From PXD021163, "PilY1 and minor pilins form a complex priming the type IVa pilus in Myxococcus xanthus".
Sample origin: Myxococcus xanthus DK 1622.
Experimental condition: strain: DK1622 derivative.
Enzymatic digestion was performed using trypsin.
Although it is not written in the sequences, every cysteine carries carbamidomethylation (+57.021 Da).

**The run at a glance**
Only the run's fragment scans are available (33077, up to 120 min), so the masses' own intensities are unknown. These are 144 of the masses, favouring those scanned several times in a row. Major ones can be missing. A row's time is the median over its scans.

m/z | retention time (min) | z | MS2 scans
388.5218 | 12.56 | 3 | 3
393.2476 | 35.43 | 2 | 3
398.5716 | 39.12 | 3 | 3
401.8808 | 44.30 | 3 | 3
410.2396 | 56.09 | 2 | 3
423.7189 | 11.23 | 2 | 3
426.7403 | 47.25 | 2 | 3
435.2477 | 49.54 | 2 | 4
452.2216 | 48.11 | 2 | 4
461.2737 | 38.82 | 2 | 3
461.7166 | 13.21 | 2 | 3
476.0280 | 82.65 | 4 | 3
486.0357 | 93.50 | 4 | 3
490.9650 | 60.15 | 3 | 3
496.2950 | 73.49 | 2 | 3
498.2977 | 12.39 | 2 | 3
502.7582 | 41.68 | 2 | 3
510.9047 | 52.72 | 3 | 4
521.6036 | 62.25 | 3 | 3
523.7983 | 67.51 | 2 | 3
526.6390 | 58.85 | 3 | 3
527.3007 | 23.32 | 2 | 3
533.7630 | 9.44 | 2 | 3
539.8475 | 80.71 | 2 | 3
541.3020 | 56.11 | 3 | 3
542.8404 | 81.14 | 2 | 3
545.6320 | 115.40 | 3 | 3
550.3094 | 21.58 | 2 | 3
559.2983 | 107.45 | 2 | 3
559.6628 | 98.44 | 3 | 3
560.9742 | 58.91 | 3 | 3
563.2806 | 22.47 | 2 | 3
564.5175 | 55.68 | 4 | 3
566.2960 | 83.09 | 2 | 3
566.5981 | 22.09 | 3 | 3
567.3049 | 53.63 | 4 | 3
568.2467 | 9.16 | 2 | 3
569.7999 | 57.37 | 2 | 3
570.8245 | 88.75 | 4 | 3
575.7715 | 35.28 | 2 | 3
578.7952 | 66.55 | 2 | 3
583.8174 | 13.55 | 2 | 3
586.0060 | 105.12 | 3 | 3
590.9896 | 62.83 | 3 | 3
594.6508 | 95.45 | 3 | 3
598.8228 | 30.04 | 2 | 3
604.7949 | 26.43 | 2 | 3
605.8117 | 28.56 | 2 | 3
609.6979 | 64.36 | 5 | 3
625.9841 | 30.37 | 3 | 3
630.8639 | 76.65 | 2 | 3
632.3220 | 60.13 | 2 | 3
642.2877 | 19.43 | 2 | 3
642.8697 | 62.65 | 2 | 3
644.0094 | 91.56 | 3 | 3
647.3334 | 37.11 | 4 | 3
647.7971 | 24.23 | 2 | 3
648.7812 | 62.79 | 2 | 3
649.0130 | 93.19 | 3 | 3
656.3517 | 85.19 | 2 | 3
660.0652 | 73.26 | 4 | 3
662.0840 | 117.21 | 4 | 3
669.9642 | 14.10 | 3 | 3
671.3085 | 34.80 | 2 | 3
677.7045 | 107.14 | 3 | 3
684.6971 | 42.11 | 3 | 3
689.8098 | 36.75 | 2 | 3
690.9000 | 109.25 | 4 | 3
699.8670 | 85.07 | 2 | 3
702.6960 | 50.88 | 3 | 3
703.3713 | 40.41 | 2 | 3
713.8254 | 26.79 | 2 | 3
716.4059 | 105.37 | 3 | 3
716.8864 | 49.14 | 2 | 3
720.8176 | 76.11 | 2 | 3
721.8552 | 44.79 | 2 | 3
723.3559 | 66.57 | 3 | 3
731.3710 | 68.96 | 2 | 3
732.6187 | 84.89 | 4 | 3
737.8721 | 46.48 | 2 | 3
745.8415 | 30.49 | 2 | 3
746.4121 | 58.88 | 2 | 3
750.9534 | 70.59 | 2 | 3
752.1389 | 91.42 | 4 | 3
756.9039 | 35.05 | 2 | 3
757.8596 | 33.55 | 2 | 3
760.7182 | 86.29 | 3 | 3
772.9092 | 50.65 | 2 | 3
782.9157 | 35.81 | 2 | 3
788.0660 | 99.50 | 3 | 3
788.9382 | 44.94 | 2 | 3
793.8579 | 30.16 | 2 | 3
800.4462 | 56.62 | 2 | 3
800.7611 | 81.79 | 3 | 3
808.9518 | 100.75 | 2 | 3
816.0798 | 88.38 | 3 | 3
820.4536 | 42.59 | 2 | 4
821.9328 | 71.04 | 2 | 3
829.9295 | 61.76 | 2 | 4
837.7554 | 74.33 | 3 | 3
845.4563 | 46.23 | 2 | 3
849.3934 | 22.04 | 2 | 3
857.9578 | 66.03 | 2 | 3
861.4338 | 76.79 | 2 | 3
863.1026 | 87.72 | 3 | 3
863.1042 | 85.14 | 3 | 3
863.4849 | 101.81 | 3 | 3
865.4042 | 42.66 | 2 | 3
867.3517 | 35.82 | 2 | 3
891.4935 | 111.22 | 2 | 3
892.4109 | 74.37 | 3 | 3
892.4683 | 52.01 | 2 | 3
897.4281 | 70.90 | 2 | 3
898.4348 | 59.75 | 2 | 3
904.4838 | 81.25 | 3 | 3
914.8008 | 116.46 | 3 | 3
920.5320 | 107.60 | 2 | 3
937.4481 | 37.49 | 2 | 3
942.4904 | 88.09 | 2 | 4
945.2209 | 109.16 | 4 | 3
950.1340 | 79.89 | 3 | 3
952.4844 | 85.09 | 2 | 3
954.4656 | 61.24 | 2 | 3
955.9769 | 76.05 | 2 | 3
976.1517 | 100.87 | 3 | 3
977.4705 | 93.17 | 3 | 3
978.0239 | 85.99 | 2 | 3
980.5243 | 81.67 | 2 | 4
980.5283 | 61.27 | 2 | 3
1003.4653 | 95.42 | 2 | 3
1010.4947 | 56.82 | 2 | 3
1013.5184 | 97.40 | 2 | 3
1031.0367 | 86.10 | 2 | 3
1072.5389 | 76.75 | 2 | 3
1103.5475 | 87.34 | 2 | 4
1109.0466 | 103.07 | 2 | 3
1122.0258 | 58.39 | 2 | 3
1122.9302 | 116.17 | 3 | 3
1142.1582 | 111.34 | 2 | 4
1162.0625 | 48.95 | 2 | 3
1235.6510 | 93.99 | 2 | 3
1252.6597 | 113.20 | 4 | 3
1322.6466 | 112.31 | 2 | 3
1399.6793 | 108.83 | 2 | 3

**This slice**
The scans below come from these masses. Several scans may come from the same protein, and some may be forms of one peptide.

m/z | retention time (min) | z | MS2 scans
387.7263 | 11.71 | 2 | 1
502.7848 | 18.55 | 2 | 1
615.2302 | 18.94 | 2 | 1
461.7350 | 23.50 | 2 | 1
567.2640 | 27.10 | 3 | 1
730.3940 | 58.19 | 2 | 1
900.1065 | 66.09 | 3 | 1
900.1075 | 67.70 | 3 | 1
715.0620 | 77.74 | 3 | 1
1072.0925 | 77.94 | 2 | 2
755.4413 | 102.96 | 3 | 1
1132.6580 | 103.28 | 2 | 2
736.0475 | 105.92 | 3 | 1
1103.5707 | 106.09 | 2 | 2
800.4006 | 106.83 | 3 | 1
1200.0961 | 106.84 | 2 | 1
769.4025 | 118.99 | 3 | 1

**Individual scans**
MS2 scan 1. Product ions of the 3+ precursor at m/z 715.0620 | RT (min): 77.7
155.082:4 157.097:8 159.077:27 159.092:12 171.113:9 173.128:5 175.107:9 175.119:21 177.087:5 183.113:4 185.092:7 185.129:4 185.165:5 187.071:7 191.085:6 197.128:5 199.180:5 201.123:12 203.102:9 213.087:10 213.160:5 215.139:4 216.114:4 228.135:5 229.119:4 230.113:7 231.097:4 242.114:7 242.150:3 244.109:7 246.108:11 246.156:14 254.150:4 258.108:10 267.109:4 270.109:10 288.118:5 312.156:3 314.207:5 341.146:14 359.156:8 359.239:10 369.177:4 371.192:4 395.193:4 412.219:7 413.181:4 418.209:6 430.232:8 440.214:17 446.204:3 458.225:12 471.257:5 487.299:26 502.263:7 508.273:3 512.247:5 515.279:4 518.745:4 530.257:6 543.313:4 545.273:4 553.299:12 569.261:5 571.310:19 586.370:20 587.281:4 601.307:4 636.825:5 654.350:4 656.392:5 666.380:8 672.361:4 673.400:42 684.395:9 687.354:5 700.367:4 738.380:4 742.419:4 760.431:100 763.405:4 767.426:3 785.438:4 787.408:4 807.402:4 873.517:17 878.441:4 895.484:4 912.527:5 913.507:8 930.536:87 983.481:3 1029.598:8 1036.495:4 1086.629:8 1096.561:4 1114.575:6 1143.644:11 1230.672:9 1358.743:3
Explained peaks:
- 157.097: internal-GV
- 159.077: internal-TG
- 171.113: internal-GL
- 173.128: internal-TV-CO
- 175.119: y1+
- 183.113: internal-TV-H2O
- 185.129: internal-LA
- 185.165: internal-VL-CO
- 187.071: internal-GE
- 197.128: internal-IT-H2O
- 201.123: internal-TV
- 203.102: internal-ET-CO
- 213.087: internal-ET-H2O
- 213.160: internal-VL
- 215.139: internal-IT
- 228.135: internal-VQ
- 230.113: a3+
- 231.097: internal-ET
- 242.150: internal-QL
- 246.156: y2+
- 258.108: b3+
- 270.109: internal-GET-H2O
- 288.118: internal-GET
- 314.207: internal-TVL
- 341.146: b4-H2O+
- 359.156: b4+
- 359.239: y3+
- 430.232: a5+
- 440.214: b5-H2O+
- 458.225: b5+
- 487.299: y4+
- 543.313: a6+
- 553.299: b6-H2O+
- 571.310: b6+
- 586.370: y5+
- 666.380: b7-H2O+
- 673.400: y6+
- 684.395: b7+
- 742.419: y7-H2O+
- 760.431: y7+
- 767.426: b8-H2O+
- 785.438: b8+
- 873.517: y8+
- 895.484: b10-H2O+
- 912.527: y9-H2O+
- 913.507: b10+
- 930.536: y9+
- 1029.598: y10+
- 1086.629: y11+
- 1096.561: b13-H2O+
- 1114.575: b13+
- 1143.644: y12+
- 1230.672: y13+
- 1358.743: y15+
Matches:
  AGETVLITGASGGVGLSSVQLAR (very high, 99%)
Protein: Oxidoreductase, zinc-binding dehydrogenase family (MXAN_4266, Q1D4I2)

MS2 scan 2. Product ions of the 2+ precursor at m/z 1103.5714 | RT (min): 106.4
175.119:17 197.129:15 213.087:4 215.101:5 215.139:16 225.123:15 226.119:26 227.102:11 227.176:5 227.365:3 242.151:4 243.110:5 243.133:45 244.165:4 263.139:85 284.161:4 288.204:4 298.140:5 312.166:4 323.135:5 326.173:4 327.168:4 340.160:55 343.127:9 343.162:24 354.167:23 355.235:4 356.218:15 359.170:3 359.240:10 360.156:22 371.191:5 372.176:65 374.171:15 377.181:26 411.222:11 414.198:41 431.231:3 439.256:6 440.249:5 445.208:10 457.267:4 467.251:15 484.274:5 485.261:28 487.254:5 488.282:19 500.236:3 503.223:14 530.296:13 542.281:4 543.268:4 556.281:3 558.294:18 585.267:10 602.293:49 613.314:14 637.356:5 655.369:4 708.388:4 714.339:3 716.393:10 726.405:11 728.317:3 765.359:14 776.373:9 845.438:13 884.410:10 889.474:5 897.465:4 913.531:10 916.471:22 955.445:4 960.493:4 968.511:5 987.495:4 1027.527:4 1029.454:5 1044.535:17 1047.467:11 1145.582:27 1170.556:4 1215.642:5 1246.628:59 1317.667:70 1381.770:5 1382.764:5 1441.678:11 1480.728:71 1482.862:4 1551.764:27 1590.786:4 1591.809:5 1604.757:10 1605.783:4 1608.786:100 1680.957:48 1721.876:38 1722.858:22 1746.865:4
Explained peaks:
- 175.119: y1+
- 215.139: a2+
- 225.123: b2-H2O+
- 227.176: internal-IL
- 242.151: internal-LGA
- 243.133: b2+
- 288.204: y2+
- 354.167: b3-H2O+
- 355.235: internal-ILGA
- 356.218: internal-LEI
- 359.240: y3+
- 372.176: b3+
- 457.267: a4+
- 467.251: b4-H2O+
- 485.261: b4+
- 488.282: y4+
- 637.356: b6-H2O+
- 655.369: b6+
- 708.388: b7-H2O+
- 716.393: y6+
- 726.405: b7+
- 845.438: y7+
- 889.474: b8+
- 916.471: y8+
- 960.493: b9+
- 1044.535: y9+
- 1145.582: y10+
- 1246.628: y11+
- 1317.667: y12+
- 1480.728: y13+
- 1551.764: y14+
- 1590.786: y15-H2O+
- 1608.786: y15+
- 1721.876: y16+
Matches:
  ELEILGAYATTQAELDEALR (very high, 99%)
Protein: Oxidoreductase, zinc-binding dehydrogenase family (MXAN_4266, Q1D4I2)

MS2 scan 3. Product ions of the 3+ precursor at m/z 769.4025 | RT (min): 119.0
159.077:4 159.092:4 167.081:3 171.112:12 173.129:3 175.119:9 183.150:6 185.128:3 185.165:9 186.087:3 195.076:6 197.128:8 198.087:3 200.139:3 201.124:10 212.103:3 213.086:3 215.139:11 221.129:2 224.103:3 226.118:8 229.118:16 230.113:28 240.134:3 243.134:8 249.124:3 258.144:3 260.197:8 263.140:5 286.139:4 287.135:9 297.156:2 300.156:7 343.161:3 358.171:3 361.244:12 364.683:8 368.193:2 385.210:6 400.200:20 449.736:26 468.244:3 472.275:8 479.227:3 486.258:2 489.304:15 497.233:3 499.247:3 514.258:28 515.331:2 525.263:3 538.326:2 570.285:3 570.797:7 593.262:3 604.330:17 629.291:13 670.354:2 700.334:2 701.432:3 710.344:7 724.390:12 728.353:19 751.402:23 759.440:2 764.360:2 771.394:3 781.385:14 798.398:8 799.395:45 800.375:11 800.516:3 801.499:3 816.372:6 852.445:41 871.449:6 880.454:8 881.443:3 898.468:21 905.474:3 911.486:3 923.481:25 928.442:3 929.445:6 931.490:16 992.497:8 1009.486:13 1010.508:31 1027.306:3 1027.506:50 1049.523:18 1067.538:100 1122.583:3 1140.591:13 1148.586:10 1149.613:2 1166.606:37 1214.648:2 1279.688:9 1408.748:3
Explained peaks:
- 159.077: internal-SA
- 171.112: internal-VA
- 186.087: internal-QG
- 197.128: internal-TL-H2O
- 201.124: internal-VE-CO
- 212.103: b2-H2O+
- 213.086: b2-NH3+
- 215.139: internal-TL
- 221.129: internal-TF-CO
- 229.118: internal-VE
- 230.113: b2+
- 243.134: internal-EI
- 249.124: internal-TF
- 260.197: y2+
- 286.139: internal-DVA
- 287.135: b3+
- 300.156: internal-AVE
- 343.161: internal-AGVD
- 358.171: b4+
- 361.244: y3+
- 385.210: internal-VDVA
- 472.275: y4-NH3+
- 489.304: y4+
- 497.233: b6-NH3+
- 514.258: b6+
- 525.263: y10-H2O++
- 604.330: y5+
- 629.291: b7+
- 710.344: b8-H2O+
- 728.353: b8+
- 751.402: y6+
- 781.385: b9-H2O+
- 799.395: b9+
- 852.445: y7+
- 880.454: b10-H2O+
- 881.443: b10-NH3+
- 898.468: b10+
- 905.474: y8-H2O+
- 923.481: y8+
- 992.497: y9-H2O+
- 1009.486: b11-H2O+
- 1010.508: y9+
- 1027.506: b11+
- 1049.523: y10-H2O+
- 1067.538: y10+
- 1122.583: b12-H2O+
- 1140.591: b12+
- 1148.586: y11-H2O+
- 1166.606: y11+
- 1279.688: y12+
- 1408.748: y13+
Matches:
  TQGAGVDVAVEIVGSATFDQTLK (very high, 99%)
Protein: Oxidoreductase, zinc-binding dehydrogenase family (MXAN_4266, Q1D4I2)

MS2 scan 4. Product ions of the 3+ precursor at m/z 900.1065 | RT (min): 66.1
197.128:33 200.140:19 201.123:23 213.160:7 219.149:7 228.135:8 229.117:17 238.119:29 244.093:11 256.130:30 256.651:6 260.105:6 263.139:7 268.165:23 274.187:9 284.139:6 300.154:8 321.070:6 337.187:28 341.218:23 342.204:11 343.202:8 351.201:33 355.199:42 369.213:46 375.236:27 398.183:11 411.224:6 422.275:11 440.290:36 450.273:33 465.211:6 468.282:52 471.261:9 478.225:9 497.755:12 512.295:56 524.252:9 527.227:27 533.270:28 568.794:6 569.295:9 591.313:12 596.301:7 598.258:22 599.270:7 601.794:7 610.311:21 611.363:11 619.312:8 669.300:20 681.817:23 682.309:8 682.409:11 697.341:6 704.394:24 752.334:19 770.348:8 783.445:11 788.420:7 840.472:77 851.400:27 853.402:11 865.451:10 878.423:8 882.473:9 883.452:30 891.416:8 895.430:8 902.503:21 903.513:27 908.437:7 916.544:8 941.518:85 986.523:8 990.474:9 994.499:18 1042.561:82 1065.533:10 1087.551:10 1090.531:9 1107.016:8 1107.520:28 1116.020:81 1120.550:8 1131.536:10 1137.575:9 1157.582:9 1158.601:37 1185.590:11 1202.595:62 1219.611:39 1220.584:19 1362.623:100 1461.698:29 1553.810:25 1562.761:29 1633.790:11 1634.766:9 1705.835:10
Explained peaks:
- 197.128: b2+
- 201.123: internal-SL
- 238.119: internal-PAS-H2O
- 244.093: internal-NE
- 256.130: internal-PAS
- 256.651: y4++
- 260.105: internal-VC
- 268.165: b3+
- 274.187: y2+
- 284.139: internal-PW
- 321.070: internal-CC
- 337.187: b4-H2O+
- 355.199: b4+
- 369.213: internal-PASL
- 375.236: y3+
- 398.183: internal-PWN
- 440.290: a5+
- 450.273: b5-H2O+
- 468.282: b5+
- 471.261: y9++
- 512.295: y4+
- 527.227: internal-PWNE
- 598.258: internal-PWNEA
- 601.794: y11++
- 611.363: y5+
- 669.300: internal-PWNEAA
- 681.817: y12++
- 682.409: y6+
- 783.445: y7+
- 840.472: y8+
- 865.451: b8+
- 908.437: y17-H2O++
- 941.518: y9+
- 994.499: b9+
- 1042.561: y10+
- 1065.533: b10+
- 1107.016: y20-H2O++
- 1107.520: y20-NH3++
- 1116.020: y20++
- 1202.595: y11+
- 1219.611: b12-H2O+
- 1220.584: b12-NH3+
- 1362.623: y12+
- 1461.698: y13+
- 1562.761: y14+
- 1633.790: y15+
Matches:
  VPASLPWNEAATVCCTTGTAVHTVR (high, 95%)
Protein: Oxidoreductase, zinc-binding dehydrogenase family (MXAN_4266, Q1D4I2)

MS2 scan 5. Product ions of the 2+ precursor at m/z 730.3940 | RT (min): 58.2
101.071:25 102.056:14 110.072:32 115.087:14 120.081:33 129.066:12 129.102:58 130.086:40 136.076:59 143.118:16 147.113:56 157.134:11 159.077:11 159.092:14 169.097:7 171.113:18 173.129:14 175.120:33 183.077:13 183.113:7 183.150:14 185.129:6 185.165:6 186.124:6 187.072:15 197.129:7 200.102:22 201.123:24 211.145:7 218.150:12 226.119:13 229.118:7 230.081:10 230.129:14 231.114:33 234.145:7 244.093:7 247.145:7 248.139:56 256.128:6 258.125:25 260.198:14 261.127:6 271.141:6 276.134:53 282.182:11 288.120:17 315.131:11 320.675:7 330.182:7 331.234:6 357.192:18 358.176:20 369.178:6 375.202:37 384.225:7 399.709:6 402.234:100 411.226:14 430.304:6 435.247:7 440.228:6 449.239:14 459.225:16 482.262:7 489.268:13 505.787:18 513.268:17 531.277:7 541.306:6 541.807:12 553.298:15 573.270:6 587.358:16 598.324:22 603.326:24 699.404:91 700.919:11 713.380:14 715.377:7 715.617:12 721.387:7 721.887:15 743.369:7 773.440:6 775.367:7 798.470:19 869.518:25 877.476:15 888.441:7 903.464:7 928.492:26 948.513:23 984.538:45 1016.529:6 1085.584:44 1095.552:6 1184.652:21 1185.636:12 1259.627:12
Explained peaks:
- 101.071: a1+
- 102.056: immonium E
- 120.081: immonium F
- 129.102: y1-H2O+
- 130.086: y1-NH3+
- 147.113: y1+
- 201.123: y2-NH3+
- 218.150: y2+
- 248.139: a2+
- 258.125: b2-H2O+
- 276.134: b2+
- 282.182: internal-PLA
- 288.120: internal-TDA
- 357.192: b3-H2O+
- 358.176: b3-NH3+
- 375.202: b3+
- 411.226: internal-PLAE
- 459.225: b4-NH3+
- 482.262: internal-PLAEA
- 489.268: y5+
- 553.298: internal-PLAEAA
- 573.270: b5-H2O+
- 699.404: y7+
- 721.387: prec-H2O++
- 721.887: prec-NH3++
- 743.369: b7-H2O+
- 798.470: y8+
- 984.538: y10+
- 1085.584: y11+
- 1184.652: y12+
Matches:
  QFVTDAVPLAEAAK (very high, 99%)
Protein: Oxidoreductase, zinc-binding dehydrogenase family (MXAN_4266, Q1D4I2)

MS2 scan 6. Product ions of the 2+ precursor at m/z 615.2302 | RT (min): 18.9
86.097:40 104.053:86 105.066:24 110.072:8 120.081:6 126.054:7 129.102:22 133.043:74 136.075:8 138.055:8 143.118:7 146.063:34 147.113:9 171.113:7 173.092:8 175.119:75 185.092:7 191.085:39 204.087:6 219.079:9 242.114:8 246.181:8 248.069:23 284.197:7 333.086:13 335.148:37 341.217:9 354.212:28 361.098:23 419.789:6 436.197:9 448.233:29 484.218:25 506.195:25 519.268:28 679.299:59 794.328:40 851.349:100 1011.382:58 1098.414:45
Explained peaks:
- 86.097: immonium L/I
- 104.053: immonium M
- 133.043: immonium C(cam)
- 175.119: y1+
- 191.085: a2+
- 219.079: b2+
- 248.069: internal-SC
- 333.086: internal-CGD
- 335.148: y2+
- 361.098: b3-H2O+
- 448.233: y3+
- 506.195: y8++
- 519.268: y4+
- 679.299: y5+
- 794.328: y6+
- 851.349: y7+
- 1011.382: y8+
- 1098.414: y9+
Matches:
  MSCGDCALCR (very high, 99%)
Protein: Oxidoreductase, zinc-binding dehydrogenase family (MXAN_4266, Q1D4I2)

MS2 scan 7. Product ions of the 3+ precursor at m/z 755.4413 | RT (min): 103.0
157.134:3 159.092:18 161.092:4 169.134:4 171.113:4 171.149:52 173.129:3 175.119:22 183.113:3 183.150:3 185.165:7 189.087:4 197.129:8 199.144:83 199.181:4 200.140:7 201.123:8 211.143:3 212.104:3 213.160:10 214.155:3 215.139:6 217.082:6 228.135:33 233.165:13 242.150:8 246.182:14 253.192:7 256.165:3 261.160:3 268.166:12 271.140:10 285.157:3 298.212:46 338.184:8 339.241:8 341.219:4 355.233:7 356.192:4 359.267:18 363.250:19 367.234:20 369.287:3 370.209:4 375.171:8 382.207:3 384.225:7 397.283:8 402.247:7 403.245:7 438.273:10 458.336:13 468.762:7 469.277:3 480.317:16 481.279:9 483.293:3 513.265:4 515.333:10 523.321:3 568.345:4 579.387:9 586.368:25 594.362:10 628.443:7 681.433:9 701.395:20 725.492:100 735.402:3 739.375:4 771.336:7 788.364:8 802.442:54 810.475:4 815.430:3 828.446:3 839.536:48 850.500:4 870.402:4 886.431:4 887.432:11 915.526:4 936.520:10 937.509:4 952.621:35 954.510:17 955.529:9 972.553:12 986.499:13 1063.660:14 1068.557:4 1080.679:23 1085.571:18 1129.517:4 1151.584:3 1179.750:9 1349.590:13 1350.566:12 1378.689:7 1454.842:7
Explained peaks:
- 171.113: internal-GL
- 171.149: a2+
- 185.165: internal-LV-CO
- 199.144: b2+
- 200.140: internal-NL-CO
- 212.104: internal-NP
- 213.160: internal-LV
- 214.155: internal-QL-CO
- 217.082: internal-ES
- 228.135: internal-NL
- 242.150: internal-QL
- 246.182: y2+
- 256.165: internal-VVG
- 268.166: internal-PGL
- 271.140: internal-VGN
- 285.157: internal-GNL
- 298.212: b3+
- 341.219: internal-VQL
- 355.233: internal-VVVG
- 356.192: internal-QLN
- 359.267: y3+
- 363.250: y7++
- 367.234: internal-PGLV
- 369.287: a4+
- 370.209: internal-VVGN
- 375.171: internal-SGMV
- 382.207: internal-LNPG
- 384.225: internal-VGNL
- 397.283: b4+
- 458.336: y4+
- 480.317: internal-PGLVI
- 568.345: b6+
- 579.387: internal-PGLVIV
- 628.443: y6+
- 681.433: b7+
- 725.492: y7+
- 810.475: b8+
- 839.536: y8+
- 936.520: b10-H2O+
- 937.509: b10-NH3+
- 952.621: y9+
- 1063.660: y10-NH3+
- 1068.557: b11-NH3+
- 1080.679: y10+
- 1085.571: b11+
- 1179.750: y11+
- 1454.842: y14+
Matches:
  VVVVGNLESGMVQLNPGLVIVK (very high, 99%)
Protein: Oxidoreductase, zinc-binding dehydrogenase family (MXAN_4266, Q1D4I2)
Looks chimeric with: STWNFHLGGEYGITDALQVR [z=3] - y1+ 175.119, b2+ 189.087, y3+ 402.247, y4+ 515.333, y5+ 586.368, y6+ 701.395, y7+ 802.442, y8+ 915.526, y9+ 972.553, b12+ 1349.590

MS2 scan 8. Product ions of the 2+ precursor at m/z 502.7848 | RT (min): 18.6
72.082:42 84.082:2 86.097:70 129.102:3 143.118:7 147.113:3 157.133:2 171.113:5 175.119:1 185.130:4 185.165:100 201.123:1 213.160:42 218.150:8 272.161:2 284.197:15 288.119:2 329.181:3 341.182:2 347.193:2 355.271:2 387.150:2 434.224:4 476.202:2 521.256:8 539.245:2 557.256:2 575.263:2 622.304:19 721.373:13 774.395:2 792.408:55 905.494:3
Explained peaks:
- 72.082: immonium V
- 84.082: immonium K-NH3
- 86.097: immonium L/I
- 129.102: y1-H2O+
- 143.118: internal-AV-CO
- 147.113: y1+
- 157.133: internal-IA-CO
- 171.113: internal-AV
- 185.130: internal-IA
- 185.165: a2+
- 201.123: y2-NH3+
- 213.160: b2+
- 218.150: y2+
- 272.161: internal-AVT
- 284.197: b3+
- 288.119: internal-SEA
- 329.181: y3-H2O+
- 347.193: y3+
- 434.224: y4+
- 521.256: y5+
- 622.304: y6+
- 721.373: y7+
- 774.395: y8-H2O+
- 792.408: y8+
- 905.494: y9+
Matches:
  VIAVTSSEAK (very high, 99%)
Protein: Oxidoreductase, zinc-binding dehydrogenase family (MXAN_4266, Q1D4I2)

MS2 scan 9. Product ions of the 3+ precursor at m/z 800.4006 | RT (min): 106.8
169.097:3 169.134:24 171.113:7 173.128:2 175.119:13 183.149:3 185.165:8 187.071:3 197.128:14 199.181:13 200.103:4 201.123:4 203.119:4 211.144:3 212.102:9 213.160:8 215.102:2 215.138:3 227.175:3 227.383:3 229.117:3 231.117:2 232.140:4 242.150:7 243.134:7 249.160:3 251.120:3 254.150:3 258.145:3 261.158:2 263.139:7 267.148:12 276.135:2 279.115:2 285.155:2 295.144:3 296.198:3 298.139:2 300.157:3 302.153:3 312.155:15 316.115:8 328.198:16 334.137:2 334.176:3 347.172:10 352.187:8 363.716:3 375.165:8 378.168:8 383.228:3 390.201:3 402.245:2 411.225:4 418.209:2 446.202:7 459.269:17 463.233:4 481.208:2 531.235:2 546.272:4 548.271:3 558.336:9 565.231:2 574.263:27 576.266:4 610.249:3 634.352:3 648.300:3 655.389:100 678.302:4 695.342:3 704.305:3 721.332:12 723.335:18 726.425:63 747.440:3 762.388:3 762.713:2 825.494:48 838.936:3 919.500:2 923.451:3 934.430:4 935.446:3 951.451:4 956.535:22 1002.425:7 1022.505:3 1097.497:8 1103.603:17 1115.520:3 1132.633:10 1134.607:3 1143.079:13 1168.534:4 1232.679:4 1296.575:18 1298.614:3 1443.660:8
Explained peaks:
- 169.097: internal-AP
- 169.134: internal-PV-CO
- 171.113: internal-VA
- 175.119: y1+
- 183.149: internal-LP-CO
- 187.071: internal-GE
- 197.128: internal-PV
- 200.103: internal-AQ
- 211.144: internal-LP
- 212.102: internal-PGG
- 215.138: internal-EL-CO
- 231.117: internal-MV
- 232.140: y2+
- 243.134: internal-EL
- 251.120: internal-FM-CO
- 254.150: internal-PVG
- 267.148: a2+
- 276.135: internal-QF
- 279.115: internal-FM
- 285.155: internal-GGLG
- 295.144: b2+
- 302.153: internal-MVA
- 316.115: internal-GEE
- 328.198: y7++
- 334.137: internal-FGE
- 347.172: internal-AQF
- 363.716: y8++
- 375.165: internal-PGGY
- 402.245: y4+
- 446.202: internal-PGGYA
- 459.269: y5+
- 481.208: b4+
- 558.336: y6+
- 574.263: internal-PGGYAQ
- 610.249: b5+
- 655.389: y7+
- 695.342: a6+
- 723.335: b6+
- 726.425: y8+
- 825.494: y9+
- 838.936: y17++
- 934.430: b9+
- 956.535: y10+
- 1097.497: b10+
- 1103.603: y11+
- 1168.534: b11+
- 1443.660: b13+
Matches:
  FFGEELPGGYAQFMVAPVGGLGR (very high, 99%)
Protein: Oxidoreductase, zinc-binding dehydrogenase family (MXAN_4266, Q1D4I2)

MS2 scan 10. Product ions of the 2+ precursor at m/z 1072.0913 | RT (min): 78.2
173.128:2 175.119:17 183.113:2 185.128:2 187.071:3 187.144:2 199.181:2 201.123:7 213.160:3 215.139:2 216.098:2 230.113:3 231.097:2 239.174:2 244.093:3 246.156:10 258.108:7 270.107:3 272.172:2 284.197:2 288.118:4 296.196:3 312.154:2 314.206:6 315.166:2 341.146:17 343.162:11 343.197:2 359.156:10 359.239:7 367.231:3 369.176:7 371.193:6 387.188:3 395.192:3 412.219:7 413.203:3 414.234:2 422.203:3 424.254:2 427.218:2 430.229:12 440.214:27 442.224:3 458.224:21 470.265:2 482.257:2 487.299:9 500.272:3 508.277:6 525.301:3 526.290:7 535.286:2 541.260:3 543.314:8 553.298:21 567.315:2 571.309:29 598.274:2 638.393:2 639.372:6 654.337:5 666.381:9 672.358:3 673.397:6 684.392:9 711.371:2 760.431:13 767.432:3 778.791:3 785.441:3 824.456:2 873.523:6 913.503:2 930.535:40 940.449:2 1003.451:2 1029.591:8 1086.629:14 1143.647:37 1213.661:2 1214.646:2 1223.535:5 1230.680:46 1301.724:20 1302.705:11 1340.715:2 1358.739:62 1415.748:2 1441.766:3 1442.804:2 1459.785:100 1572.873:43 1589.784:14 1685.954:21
The same neutral mass as scan 1, at another charge and at about the same time. Recurring here: that scan's y6+, y7+, y8+, y9+, y11+, y12+, y13+ and y15+.
Explained peaks:
- 173.128: internal-TV-CO
- 175.119: y1+
- 183.113: internal-TV-H2O
- 185.128: internal-LA
- 187.071: internal-GE
- 187.144: internal-IT-CO
- 201.123: internal-TV
- 213.160: internal-VL
- 215.139: internal-IT
- 216.098: internal-GAS
- 230.113: a3+
- 231.097: internal-ET
- 246.156: y2+
- 258.108: b3+
- 270.107: internal-GET-H2O
- 288.118: internal-GET
- 296.196: internal-TVL-H2O
- 314.206: internal-TVL
- 315.166: internal-SVQ
- 341.146: b4-H2O+
- 343.197: internal-ITGA
- 359.156: b4+
- 359.239: y3+
- 387.188: internal-GETV
- 430.229: a5+
- 440.214: b5-H2O+
- 458.224: b5+
- 487.299: y4+
- 543.314: a6+
- 553.298: b6-H2O+
- 571.309: b6+
- 666.381: b7-H2O+
- 673.397: y6+
- 684.392: b7+
- 760.431: y7+
- 767.432: b8-H2O+
- 785.441: b8+
- 824.456: b9-H2O+
- 873.523: y8+
- 913.503: b10+
- 930.535: y9+
- 1086.629: y11+
- 1143.647: y12+
- 1230.680: y13+
- 1301.724: y14+
- 1358.739: y15+
- 1441.766: y16-H2O+
- 1459.785: y16+
- 1572.873: y17+
- 1685.954: y18+
Matches:
  AGETVLITGASGGVGLSSVQLAR (very high, 99%)
Protein: Oxidoreductase, zinc-binding dehydrogenase family (MXAN_4266, Q1D4I2)

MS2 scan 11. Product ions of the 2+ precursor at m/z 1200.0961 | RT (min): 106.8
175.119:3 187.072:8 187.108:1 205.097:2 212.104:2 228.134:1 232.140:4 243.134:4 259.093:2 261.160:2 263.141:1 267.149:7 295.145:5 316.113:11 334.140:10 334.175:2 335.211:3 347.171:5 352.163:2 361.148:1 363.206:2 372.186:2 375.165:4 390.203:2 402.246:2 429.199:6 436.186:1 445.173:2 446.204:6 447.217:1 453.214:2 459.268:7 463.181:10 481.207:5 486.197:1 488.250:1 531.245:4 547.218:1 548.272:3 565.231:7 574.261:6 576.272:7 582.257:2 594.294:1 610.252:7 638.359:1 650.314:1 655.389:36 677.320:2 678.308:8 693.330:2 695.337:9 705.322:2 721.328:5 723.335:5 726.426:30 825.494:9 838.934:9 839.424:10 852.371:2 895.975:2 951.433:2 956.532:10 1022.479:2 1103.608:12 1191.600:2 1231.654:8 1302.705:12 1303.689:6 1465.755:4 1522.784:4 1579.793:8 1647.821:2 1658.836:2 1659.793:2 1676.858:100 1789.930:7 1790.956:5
The same neutral mass as scan 9, in a different charge state and at about the same time. Shared peaks include that scan's y4+, y5+, y7+, y8+, y9+, y10+, y11+ and y17++.
Explained peaks:
- 175.119: y1+
- 187.072: internal-GE
- 205.097: internal-FG
- 212.104: internal-PGG
- 228.134: internal-GGL
- 232.140: y2+
- 243.134: internal-EL
- 259.093: internal-EE
- 267.149: a2+
- 295.145: b2+
- 316.113: internal-GEE
- 334.140: internal-FGE
- 347.171: internal-AQF
- 352.163: b3+
- 375.165: internal-PGGY
- 402.246: y4+
- 429.199: internal-GEEL
- 446.204: internal-PGGYA
- 453.214: a4+
- 459.268: y5+
- 463.181: internal-FGEE
- 481.207: b4+
- 574.261: internal-PGGYAQ
- 582.257: a5+
- 610.252: b5+
- 638.359: y7-NH3+
- 655.389: y7+
- 695.337: a6+
- 705.322: b6-H2O+
- 723.335: b6+
- 726.426: y8+
- 825.494: y9+
- 838.934: y17++
- 956.532: y10+
- 1103.608: y11+
- 1231.654: y12+
- 1302.705: y13+
- 1465.755: y14+
- 1522.784: y15+
- 1579.793: y16+
- 1676.858: y17+
- 1789.930: y18+
Matches:
  FFGEELPGGYAQFMVAPVGGLGR (very high, 99%)
Protein: Oxidoreductase, zinc-binding dehydrogenase family (MXAN_4266, Q1D4I2)

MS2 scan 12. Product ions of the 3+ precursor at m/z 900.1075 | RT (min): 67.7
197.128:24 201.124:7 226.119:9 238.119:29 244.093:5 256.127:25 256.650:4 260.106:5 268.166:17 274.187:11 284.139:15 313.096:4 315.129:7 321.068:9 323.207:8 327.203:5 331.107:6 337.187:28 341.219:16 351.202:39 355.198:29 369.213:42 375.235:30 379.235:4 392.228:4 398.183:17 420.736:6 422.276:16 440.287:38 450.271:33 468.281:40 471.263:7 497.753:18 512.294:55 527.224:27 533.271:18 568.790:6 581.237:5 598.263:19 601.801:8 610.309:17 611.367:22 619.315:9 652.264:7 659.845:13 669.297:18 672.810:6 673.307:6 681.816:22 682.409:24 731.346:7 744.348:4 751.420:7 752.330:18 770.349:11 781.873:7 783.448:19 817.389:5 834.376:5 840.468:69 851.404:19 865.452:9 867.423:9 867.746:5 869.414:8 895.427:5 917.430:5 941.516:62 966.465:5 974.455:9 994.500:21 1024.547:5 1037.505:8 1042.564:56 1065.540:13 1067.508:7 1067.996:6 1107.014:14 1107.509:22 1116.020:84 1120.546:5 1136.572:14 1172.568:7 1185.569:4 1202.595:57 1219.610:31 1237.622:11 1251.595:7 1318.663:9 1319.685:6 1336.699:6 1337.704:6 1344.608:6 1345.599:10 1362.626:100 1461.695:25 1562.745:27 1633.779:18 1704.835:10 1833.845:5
Same precursor as scan 4, but 2 min later. Shared peaks include scan 4's y11+, y11++, y12+, y12++, y13+, y14+, y15+ and y20++.
Explained peaks:
- 197.128: b2+
- 201.124: internal-SL
- 244.093: internal-NE
- 256.650: y4++
- 260.106: internal-VC
- 268.166: b3+
- 274.187: y2+
- 284.139: internal-PW
- 315.129: internal-NEA
- 321.068: internal-CC
- 327.203: a4+
- 337.187: b4-H2O+
- 355.198: b4+
- 369.213: internal-PASL
- 375.235: y3+
- 392.228: y7++
- 398.183: internal-PWN
- 420.736: y8++
- 440.287: a5+
- 450.271: b5-H2O+
- 468.281: b5+
- 471.263: y9++
- 512.294: y4+
- 527.224: internal-PWNE
- 598.263: internal-PWNEA
- 601.801: y11++
- 611.367: y5+
- 669.297: internal-PWNEAA
- 672.810: y12-H2O++
- 673.307: y12-NH3++
- 681.816: y12++
- 731.346: y13++
- 751.420: b7+
- 781.873: y14++
- 783.448: y7+
- 817.389: y15++
- 840.468: y8+
- 865.452: b8+
- 917.430: y17++
- 941.516: y9+
- 974.455: y18++
- 994.500: b9+
- 1024.547: y10-H2O+
- 1042.564: y10+
- 1065.540: b10+
- 1107.014: y20-H2O++
- 1107.509: y20-NH3++
- 1116.020: y20++
- 1136.572: b11+
- 1172.568: y21++
- 1185.569: y11-NH3+
- 1202.595: y11+
- 1219.610: b12-H2O+
- 1237.622: b12+
- 1251.595: y23++
- 1336.699: b13+
- 1337.704: b13+ iso1
- 1344.608: y12-H2O+
- 1345.599: y12-NH3+
- 1362.626: y12+
- 1461.695: y13+
- 1562.745: y14+
- 1633.779: y15+
- 1833.845: y17+
Matches:
  VPASLPWNEAATVCCTTGTAVHTVR (moderate, 70%)
  PVASLPWNEAATVCCTTGTAVHTVR (very low, 30%)
Protein: Oxidoreductase, zinc-binding dehydrogenase family (MXAN_4266, Q1D4I2), if the peptide is right

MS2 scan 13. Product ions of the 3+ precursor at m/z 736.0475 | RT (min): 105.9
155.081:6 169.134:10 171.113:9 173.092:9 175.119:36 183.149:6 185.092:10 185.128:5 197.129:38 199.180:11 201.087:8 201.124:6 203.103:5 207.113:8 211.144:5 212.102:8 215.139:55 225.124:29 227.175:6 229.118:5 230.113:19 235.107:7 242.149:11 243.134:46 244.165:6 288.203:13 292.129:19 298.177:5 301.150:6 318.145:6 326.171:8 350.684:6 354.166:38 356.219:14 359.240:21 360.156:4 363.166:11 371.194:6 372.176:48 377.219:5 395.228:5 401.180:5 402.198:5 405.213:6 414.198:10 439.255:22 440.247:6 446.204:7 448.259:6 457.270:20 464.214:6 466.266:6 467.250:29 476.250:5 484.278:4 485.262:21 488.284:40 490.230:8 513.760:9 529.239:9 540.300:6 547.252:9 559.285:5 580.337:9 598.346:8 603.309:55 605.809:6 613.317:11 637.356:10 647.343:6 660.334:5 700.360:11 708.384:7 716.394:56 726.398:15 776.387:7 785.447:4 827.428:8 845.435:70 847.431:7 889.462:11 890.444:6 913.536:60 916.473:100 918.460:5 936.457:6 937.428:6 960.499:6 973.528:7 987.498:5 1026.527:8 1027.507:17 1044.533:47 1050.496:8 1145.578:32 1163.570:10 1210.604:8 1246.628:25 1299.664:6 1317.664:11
The same neutral mass as scan 2, in a different charge state and at about the same time. The peaks in common include that scan's y4+, y6+, y7+, y8+, y9+, y10+, y11+ and y12+.
Explained peaks:
- 155.081: internal-AT-H2O
- 171.113: internal-LG
- 173.092: internal-AT
- 175.119: y1+
- 185.092: internal-TT-H2O
- 185.128: internal-AL
- 199.180: internal-IL-CO
- 201.087: internal-AE
- 201.124: internal-LD-CO
- 203.103: internal-TT
- 207.113: internal-AY-CO
- 212.102: internal-TQ-H2O
- 215.139: a2+
- 225.124: b2-H2O+
- 227.175: internal-IL
- 229.118: internal-LD
- 230.113: internal-TQ
- 235.107: internal-AY
- 242.149: internal-LGA
- 243.134: b2+
- 288.203: y2+
- 292.129: internal-GAY
- 301.150: internal-TQA
- 354.166: b3-H2O+
- 356.219: internal-LEI
- 359.240: y3+
- 363.166: internal-GAYA
- 372.176: b3+
- 402.198: internal-ATTQ
- 405.213: internal-LGAY
- 467.250: b4-H2O+
- 485.262: b4+
- 488.284: y4+
- 513.760: y9-H2O++
- 580.337: b5-H2O+
- 598.346: b5+
- 603.309: y5+
- 637.356: b6-H2O+
- 716.394: y6+
- 726.398: b7+
- 776.387: y14++
- 827.428: y7-H2O+
- 845.435: y7+
- 889.462: b8+
- 916.473: y8+
- 960.499: b9+
- 1026.527: y9-H2O+
- 1027.507: y9-NH3+
- 1044.533: y9+
- 1145.578: y10+
- 1246.628: y11+
- 1299.664: y12-H2O+
- 1317.664: y12+
Matches:
  ELEILGAYATTQAELDEALR (very high, 99%)
Protein: Oxidoreductase, zinc-binding dehydrogenase family (MXAN_4266, Q1D4I2)

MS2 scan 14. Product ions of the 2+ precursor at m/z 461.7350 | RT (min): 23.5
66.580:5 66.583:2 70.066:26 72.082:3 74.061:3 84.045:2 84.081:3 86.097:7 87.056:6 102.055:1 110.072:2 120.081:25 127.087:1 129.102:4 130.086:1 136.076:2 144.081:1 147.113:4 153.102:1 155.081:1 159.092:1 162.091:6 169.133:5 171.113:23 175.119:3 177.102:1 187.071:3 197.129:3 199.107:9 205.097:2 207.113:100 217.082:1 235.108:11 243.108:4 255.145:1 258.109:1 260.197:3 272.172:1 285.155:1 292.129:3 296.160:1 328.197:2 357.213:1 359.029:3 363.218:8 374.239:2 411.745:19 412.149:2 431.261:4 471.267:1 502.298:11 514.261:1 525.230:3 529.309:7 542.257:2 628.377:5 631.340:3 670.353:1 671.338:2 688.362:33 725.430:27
Explained peaks:
- 84.045: immonium E-H2O
- 84.081: immonium K-NH3
- 86.097: immonium L/I
- 87.056: immonium N
- 102.055: immonium E
- 120.081: immonium F
- 129.102: y1-H2O+
- 130.086: y1-NH3+
- 147.113: y1+
- 177.102: internal-FG-CO
- 187.071: internal-GE
- 205.097: internal-FG
- 207.113: a2+
- 235.108: b2+
- 243.108: internal-AGN
- 258.109: internal-GEA
- 260.197: y2+
- 285.155: internal-GNL
- 292.129: b3+
- 357.213: y3-NH3+
- 374.239: y3+
- 431.261: y4+
- 502.298: y5+
- 631.340: y6+
- 670.353: y7-H2O+
- 671.338: y7-NH3+
- 688.362: y7+
Matches:
  SFGEAGNLK (very high, 99%)
Protein: Oxidoreductase, zinc-binding dehydrogenase family (MXAN_4266, Q1D4I2)
Looks chimeric with: TPPVGTVPR [z=2] - y1+ 175.119, b2+ 199.107, y2+ 272.172, b3+ 296.160, y5+ 529.309, y6+ 628.377, y7+ 725.430

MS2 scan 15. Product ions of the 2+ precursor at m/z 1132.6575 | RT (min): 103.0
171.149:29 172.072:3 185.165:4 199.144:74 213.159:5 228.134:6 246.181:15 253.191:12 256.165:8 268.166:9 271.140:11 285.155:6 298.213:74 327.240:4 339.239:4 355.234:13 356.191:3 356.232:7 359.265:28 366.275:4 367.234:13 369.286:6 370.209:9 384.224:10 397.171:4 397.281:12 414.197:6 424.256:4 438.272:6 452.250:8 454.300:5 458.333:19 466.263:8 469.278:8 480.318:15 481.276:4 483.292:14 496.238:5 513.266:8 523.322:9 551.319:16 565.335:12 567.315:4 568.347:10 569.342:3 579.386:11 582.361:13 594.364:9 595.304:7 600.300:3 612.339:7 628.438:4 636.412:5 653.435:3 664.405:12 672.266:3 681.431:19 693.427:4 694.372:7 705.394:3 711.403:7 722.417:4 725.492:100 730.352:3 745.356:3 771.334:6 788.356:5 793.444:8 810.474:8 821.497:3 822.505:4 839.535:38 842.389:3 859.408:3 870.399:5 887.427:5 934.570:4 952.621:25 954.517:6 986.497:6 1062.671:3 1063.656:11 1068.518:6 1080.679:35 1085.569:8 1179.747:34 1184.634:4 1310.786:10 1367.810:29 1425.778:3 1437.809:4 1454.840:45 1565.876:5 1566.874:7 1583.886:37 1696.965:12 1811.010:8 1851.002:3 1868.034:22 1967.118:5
Same neutral mass as scan 7, in a different charge state and at about the same time. The peaks in common include scan 7's y4+, y6+, y7+, y8+, y9+, y10+, y11+ and y14+.
Explained peaks:
- 171.149: a2+
- 172.072: internal-GN
- 185.165: internal-LV-CO
- 199.144: b2+
- 213.159: internal-LV
- 228.134: internal-NL
- 246.181: y2+
- 256.165: internal-VVG
- 268.166: internal-PGL
- 271.140: internal-VGN
- 285.155: internal-GNL
- 298.213: b3+
- 355.234: internal-VVVG
- 356.191: internal-QLN
- 359.265: y3+
- 367.234: internal-PGLV
- 369.286: a4+
- 370.209: internal-VVGN
- 384.224: internal-VGNL
- 397.281: b4+
- 414.197: internal-GNLE
- 454.300: b5+
- 458.333: y4+
- 480.318: internal-PGLVI
- 551.319: b6-NH3+
- 568.347: b6+
- 579.386: internal-PGLVIV
- 628.438: y6+
- 653.435: a7+
- 664.405: b7-NH3+
- 681.431: b7+
- 725.492: y7+
- 793.444: b8-NH3+
- 810.474: b8+
- 822.505: y8-NH3+
- 839.535: y8+
- 952.621: y9+
- 1063.656: y10-NH3+
- 1080.679: y10+
- 1085.569: b11+
- 1179.747: y11+
- 1184.634: b12+
- 1310.786: y12+
- 1367.810: y13+
- 1425.778: b14+
- 1437.809: y14-NH3+
- 1454.840: y14+
- 1565.876: y15-H2O+
- 1566.874: y15-H2O+ iso1
- 1583.886: y15+
- 1696.965: y16+
- 1811.010: y17+
- 1851.002: y18-NH3+
- 1868.034: y18+
Matches:
  VVVVGNLESGMVQLNPGLVIVK (very high, 99%)
Protein: Oxidoreductase, zinc-binding dehydrogenase family (MXAN_4266, Q1D4I2)

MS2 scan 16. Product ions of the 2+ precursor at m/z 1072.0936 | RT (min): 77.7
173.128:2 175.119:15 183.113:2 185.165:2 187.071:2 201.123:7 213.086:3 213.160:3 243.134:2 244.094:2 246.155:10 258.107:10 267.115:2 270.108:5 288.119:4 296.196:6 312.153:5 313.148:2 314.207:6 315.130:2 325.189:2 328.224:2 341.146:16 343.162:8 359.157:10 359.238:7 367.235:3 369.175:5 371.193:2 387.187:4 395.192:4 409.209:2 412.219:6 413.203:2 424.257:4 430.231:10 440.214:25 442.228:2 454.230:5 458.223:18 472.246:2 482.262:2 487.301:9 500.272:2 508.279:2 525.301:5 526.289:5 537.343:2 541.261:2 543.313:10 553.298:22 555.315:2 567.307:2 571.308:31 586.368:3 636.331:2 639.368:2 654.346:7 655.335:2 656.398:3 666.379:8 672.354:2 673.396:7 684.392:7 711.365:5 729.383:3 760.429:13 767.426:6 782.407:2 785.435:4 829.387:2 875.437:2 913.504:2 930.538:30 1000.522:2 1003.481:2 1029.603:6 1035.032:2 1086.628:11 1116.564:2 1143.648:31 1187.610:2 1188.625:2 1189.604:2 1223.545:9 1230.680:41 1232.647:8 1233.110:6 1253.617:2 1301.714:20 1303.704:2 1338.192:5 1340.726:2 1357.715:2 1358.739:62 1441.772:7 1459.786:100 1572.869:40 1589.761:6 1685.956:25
The same precursor as scan 10. The peaks in common include that scan's y11+, y12+, y13+, y14+, y15+, y16+, y17+ and y18+.
Explained peaks:
- 173.128: internal-TV-CO
- 175.119: y1+
- 183.113: internal-TV-H2O
- 185.165: internal-VL-CO
- 187.071: internal-GE
- 201.123: internal-TV
- 213.160: internal-VL
- 246.155: y2+
- 258.107: b3+
- 270.108: internal-GET-H2O
- 288.119: internal-GET
- 296.196: internal-TVL-H2O
- 314.207: internal-TVL
- 328.224: internal-LIT
- 341.146: b4-H2O+
- 359.157: b4+
- 359.238: y3+
- 387.187: internal-GETV
- 430.231: a5+
- 440.214: b5-H2O+
- 458.223: b5+
- 487.301: y4+
- 543.313: a6+
- 553.298: b6-H2O+
- 571.308: b6+
- 586.368: y5+
- 656.398: a7+
- 666.379: b7-H2O+
- 673.396: y6+
- 684.392: b7+
- 760.429: y7+
- 767.426: b8-H2O+
- 785.435: b8+
- 913.504: b10+
- 930.538: y9+
- 1000.522: b11+
- 1029.603: y10+
- 1086.628: y11+
- 1143.648: y12+
- 1230.680: y13+
- 1301.714: y14+
- 1340.726: y15-H2O+
- 1358.739: y15+
- 1441.772: y16-H2O+
- 1459.786: y16+
- 1572.869: y17+
- 1685.956: y18+
Matches:
  AGETVLITGASGGVGLSSVQLAR (very high, 99%)
Protein: Oxidoreductase, zinc-binding dehydrogenase family (MXAN_4266, Q1D4I2)
Looks chimeric with: VDQVIPGLVPDQDYTLDEK [z=2] - b3+ 343.162, b4+ 442.228, b5+ 555.315, y10+ 1223.545, y14+ 1589.761

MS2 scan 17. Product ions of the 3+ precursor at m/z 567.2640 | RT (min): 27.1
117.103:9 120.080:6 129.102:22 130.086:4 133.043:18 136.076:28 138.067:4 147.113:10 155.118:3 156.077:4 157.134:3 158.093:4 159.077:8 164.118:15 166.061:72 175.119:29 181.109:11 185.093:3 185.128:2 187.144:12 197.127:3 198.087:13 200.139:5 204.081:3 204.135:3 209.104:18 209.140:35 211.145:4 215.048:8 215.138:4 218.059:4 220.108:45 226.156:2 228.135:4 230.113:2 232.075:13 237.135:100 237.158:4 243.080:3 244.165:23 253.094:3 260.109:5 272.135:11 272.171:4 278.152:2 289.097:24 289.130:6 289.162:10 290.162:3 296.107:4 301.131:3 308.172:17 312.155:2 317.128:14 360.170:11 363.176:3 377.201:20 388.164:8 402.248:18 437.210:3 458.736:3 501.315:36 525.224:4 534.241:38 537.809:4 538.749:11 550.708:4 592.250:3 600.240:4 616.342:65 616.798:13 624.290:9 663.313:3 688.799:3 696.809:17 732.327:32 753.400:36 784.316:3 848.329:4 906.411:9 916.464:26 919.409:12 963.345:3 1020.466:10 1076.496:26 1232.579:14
Explained peaks:
- 133.043: immonium C(cam)
- 136.076: immonium Y
- 158.093: y1-NH3+
- 175.119: y1+
- 181.109: internal-HA-CO
- 200.139: internal-IN-CO
- 204.081: internal-AC-CO
- 209.104: internal-HA
- 209.140: a2+
- 218.059: internal-CG
- 228.135: internal-IN
- 232.075: internal-AC
- 237.135: b2+
- 253.094: internal-HD
- 272.135: y2-NH3+
- 289.097: internal-ACG
- 289.162: y2+
- 290.162: b3-H2O+
- 301.131: internal-YH
- 308.172: b3+
- 317.128: internal-CGV
- 377.201: y6++
- 388.164: internal-ACGV
- 402.248: y3+
- 458.736: y7++
- 501.315: y4+
- 525.224: b5+
- 534.241: y13+++
- 538.749: y8++
- 600.240: b10++
- 616.342: y5+
- 616.798: y10++
- 624.290: b6+
- 696.809: y11++
- 732.327: y12++
- 753.400: y6+
- 784.316: b7+
- 916.464: y7+
- 1076.496: y8+
- 1232.579: y10+
Matches:
  VHACGVCYHDVINR (very high, 99%)
Protein: Oxidoreductase, zinc-binding dehydrogenase family (MXAN_4266, Q1D4I2)

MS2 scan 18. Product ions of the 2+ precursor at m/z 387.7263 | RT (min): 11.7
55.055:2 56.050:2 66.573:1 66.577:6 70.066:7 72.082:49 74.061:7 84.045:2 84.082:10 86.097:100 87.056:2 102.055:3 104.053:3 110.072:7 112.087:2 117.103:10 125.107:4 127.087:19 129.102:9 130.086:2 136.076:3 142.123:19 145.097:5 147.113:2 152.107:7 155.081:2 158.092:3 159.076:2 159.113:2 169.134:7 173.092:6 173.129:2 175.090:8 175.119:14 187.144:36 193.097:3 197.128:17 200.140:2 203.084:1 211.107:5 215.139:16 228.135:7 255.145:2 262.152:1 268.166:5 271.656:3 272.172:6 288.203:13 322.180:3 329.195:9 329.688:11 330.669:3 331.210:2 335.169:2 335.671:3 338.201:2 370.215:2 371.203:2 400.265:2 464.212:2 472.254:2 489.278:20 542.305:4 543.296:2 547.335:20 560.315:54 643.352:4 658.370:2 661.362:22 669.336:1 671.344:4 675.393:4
Explained peaks:
- 72.082: immonium V
- 74.061: immonium T
- 86.097: immonium L/I
- 112.087: immonium R-NH3
- 145.097: internal-TA-CO
- 155.081: internal-TA-H2O
- 158.092: y1-NH3+
- 159.076: internal-TG
- 173.092: internal-TA
- 175.119: y1+
- 187.144: a2+
- 197.128: b2-H2O+
- 215.139: b2+
- 268.166: b3-H2O+
- 271.656: y6-H2O++
- 322.180: y7-H2O++
- 331.210: y3+
- 371.203: y4-NH3+
- 472.254: y5-NH3+
- 489.278: y5+
- 542.305: y6-H2O+
- 560.315: y6+
- 643.352: y7-H2O+
- 661.362: y7+
Matches:
  LTATGGVR (high, 90%)
Protein: Oxidoreductase, zinc-binding dehydrogenase family (MXAN_4266, Q1D4I2)

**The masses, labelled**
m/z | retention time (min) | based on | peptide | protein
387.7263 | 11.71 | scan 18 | LTATGGVR | Oxidoreductase, zinc-binding dehydrogenase family (Q1D4I2)
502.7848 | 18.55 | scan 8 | VIAVTSSEAK | Oxidoreductase, zinc-binding dehydrogenase family (Q1D4I2)
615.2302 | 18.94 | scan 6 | MSCGDCALCR | Oxidoreductase, zinc-binding dehydrogenase family (Q1D4I2)
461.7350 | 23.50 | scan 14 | SFGEAGNLK | Oxidoreductase, zinc-binding dehydrogenase family (Q1D4I2)
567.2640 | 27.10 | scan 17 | VHACGVCYHDVINR | Oxidoreductase, zinc-binding dehydrogenase family (Q1D4I2)
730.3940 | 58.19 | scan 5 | QFVTDAVPLAEAAK | Oxidoreductase, zinc-binding dehydrogenase family (Q1D4I2)
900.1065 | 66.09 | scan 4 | VPASLPWNEAATVCCTTGTAVHTVR | Oxidoreductase, zinc-binding dehydrogenase family (Q1D4I2)
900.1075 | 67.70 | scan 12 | VPASLPWNEAATVCCTTGTAVHTVR (uncertain) | Oxidoreductase, zinc-binding dehydrogenase family (Q1D4I2), if the peptide is right
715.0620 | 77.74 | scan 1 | AGETVLITGASGGVGLSSVQLAR | Oxidoreductase, zinc-binding dehydrogenase family (Q1D4I2)
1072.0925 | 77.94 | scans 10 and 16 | AGETVLITGASGGVGLSSVQLAR | Oxidoreductase, zinc-binding dehydrogenase family (Q1D4I2)
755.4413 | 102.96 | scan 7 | VVVVGNLESGMVQLNPGLVIVK | Oxidoreductase, zinc-binding dehydrogenase family (Q1D4I2)
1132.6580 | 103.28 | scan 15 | VVVVGNLESGMVQLNPGLVIVK | Oxidoreductase, zinc-binding dehydrogenase family (Q1D4I2)
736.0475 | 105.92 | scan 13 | ELEILGAYATTQAELDEALR | Oxidoreductase, zinc-binding dehydrogenase family (Q1D4I2)
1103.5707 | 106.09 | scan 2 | ELEILGAYATTQAELDEALR | Oxidoreductase, zinc-binding dehydrogenase family (Q1D4I2)
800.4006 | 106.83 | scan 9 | FFGEELPGGYAQFMVAPVGGLGR | Oxidoreductase, zinc-binding dehydrogenase family (Q1D4I2)
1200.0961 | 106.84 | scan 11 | FFGEELPGGYAQFMVAPVGGLGR | Oxidoreductase, zinc-binding dehydrogenase family (Q1D4I2)
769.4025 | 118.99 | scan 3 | TQGAGVDVAVEIVGSATFDQTLK | Oxidoreductase, zinc-binding dehydrogenase family (Q1D4I2)

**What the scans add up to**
- Scans 1, 2, 3, 4, 5, 6, 7, 8, 9, 10, 11, 13, 14, 15, 16, 17 and 18: 12 peptides of Oxidoreductase, zinc-binding dehydrogenase family (MXAN_4266, Q1D4I2). These scans cover residues 8-16, 34-47, 90-99, 112-159, 166-188, 194-203, 231-253 and 261-324 of its 345 residues. Scan 12 may belong here too.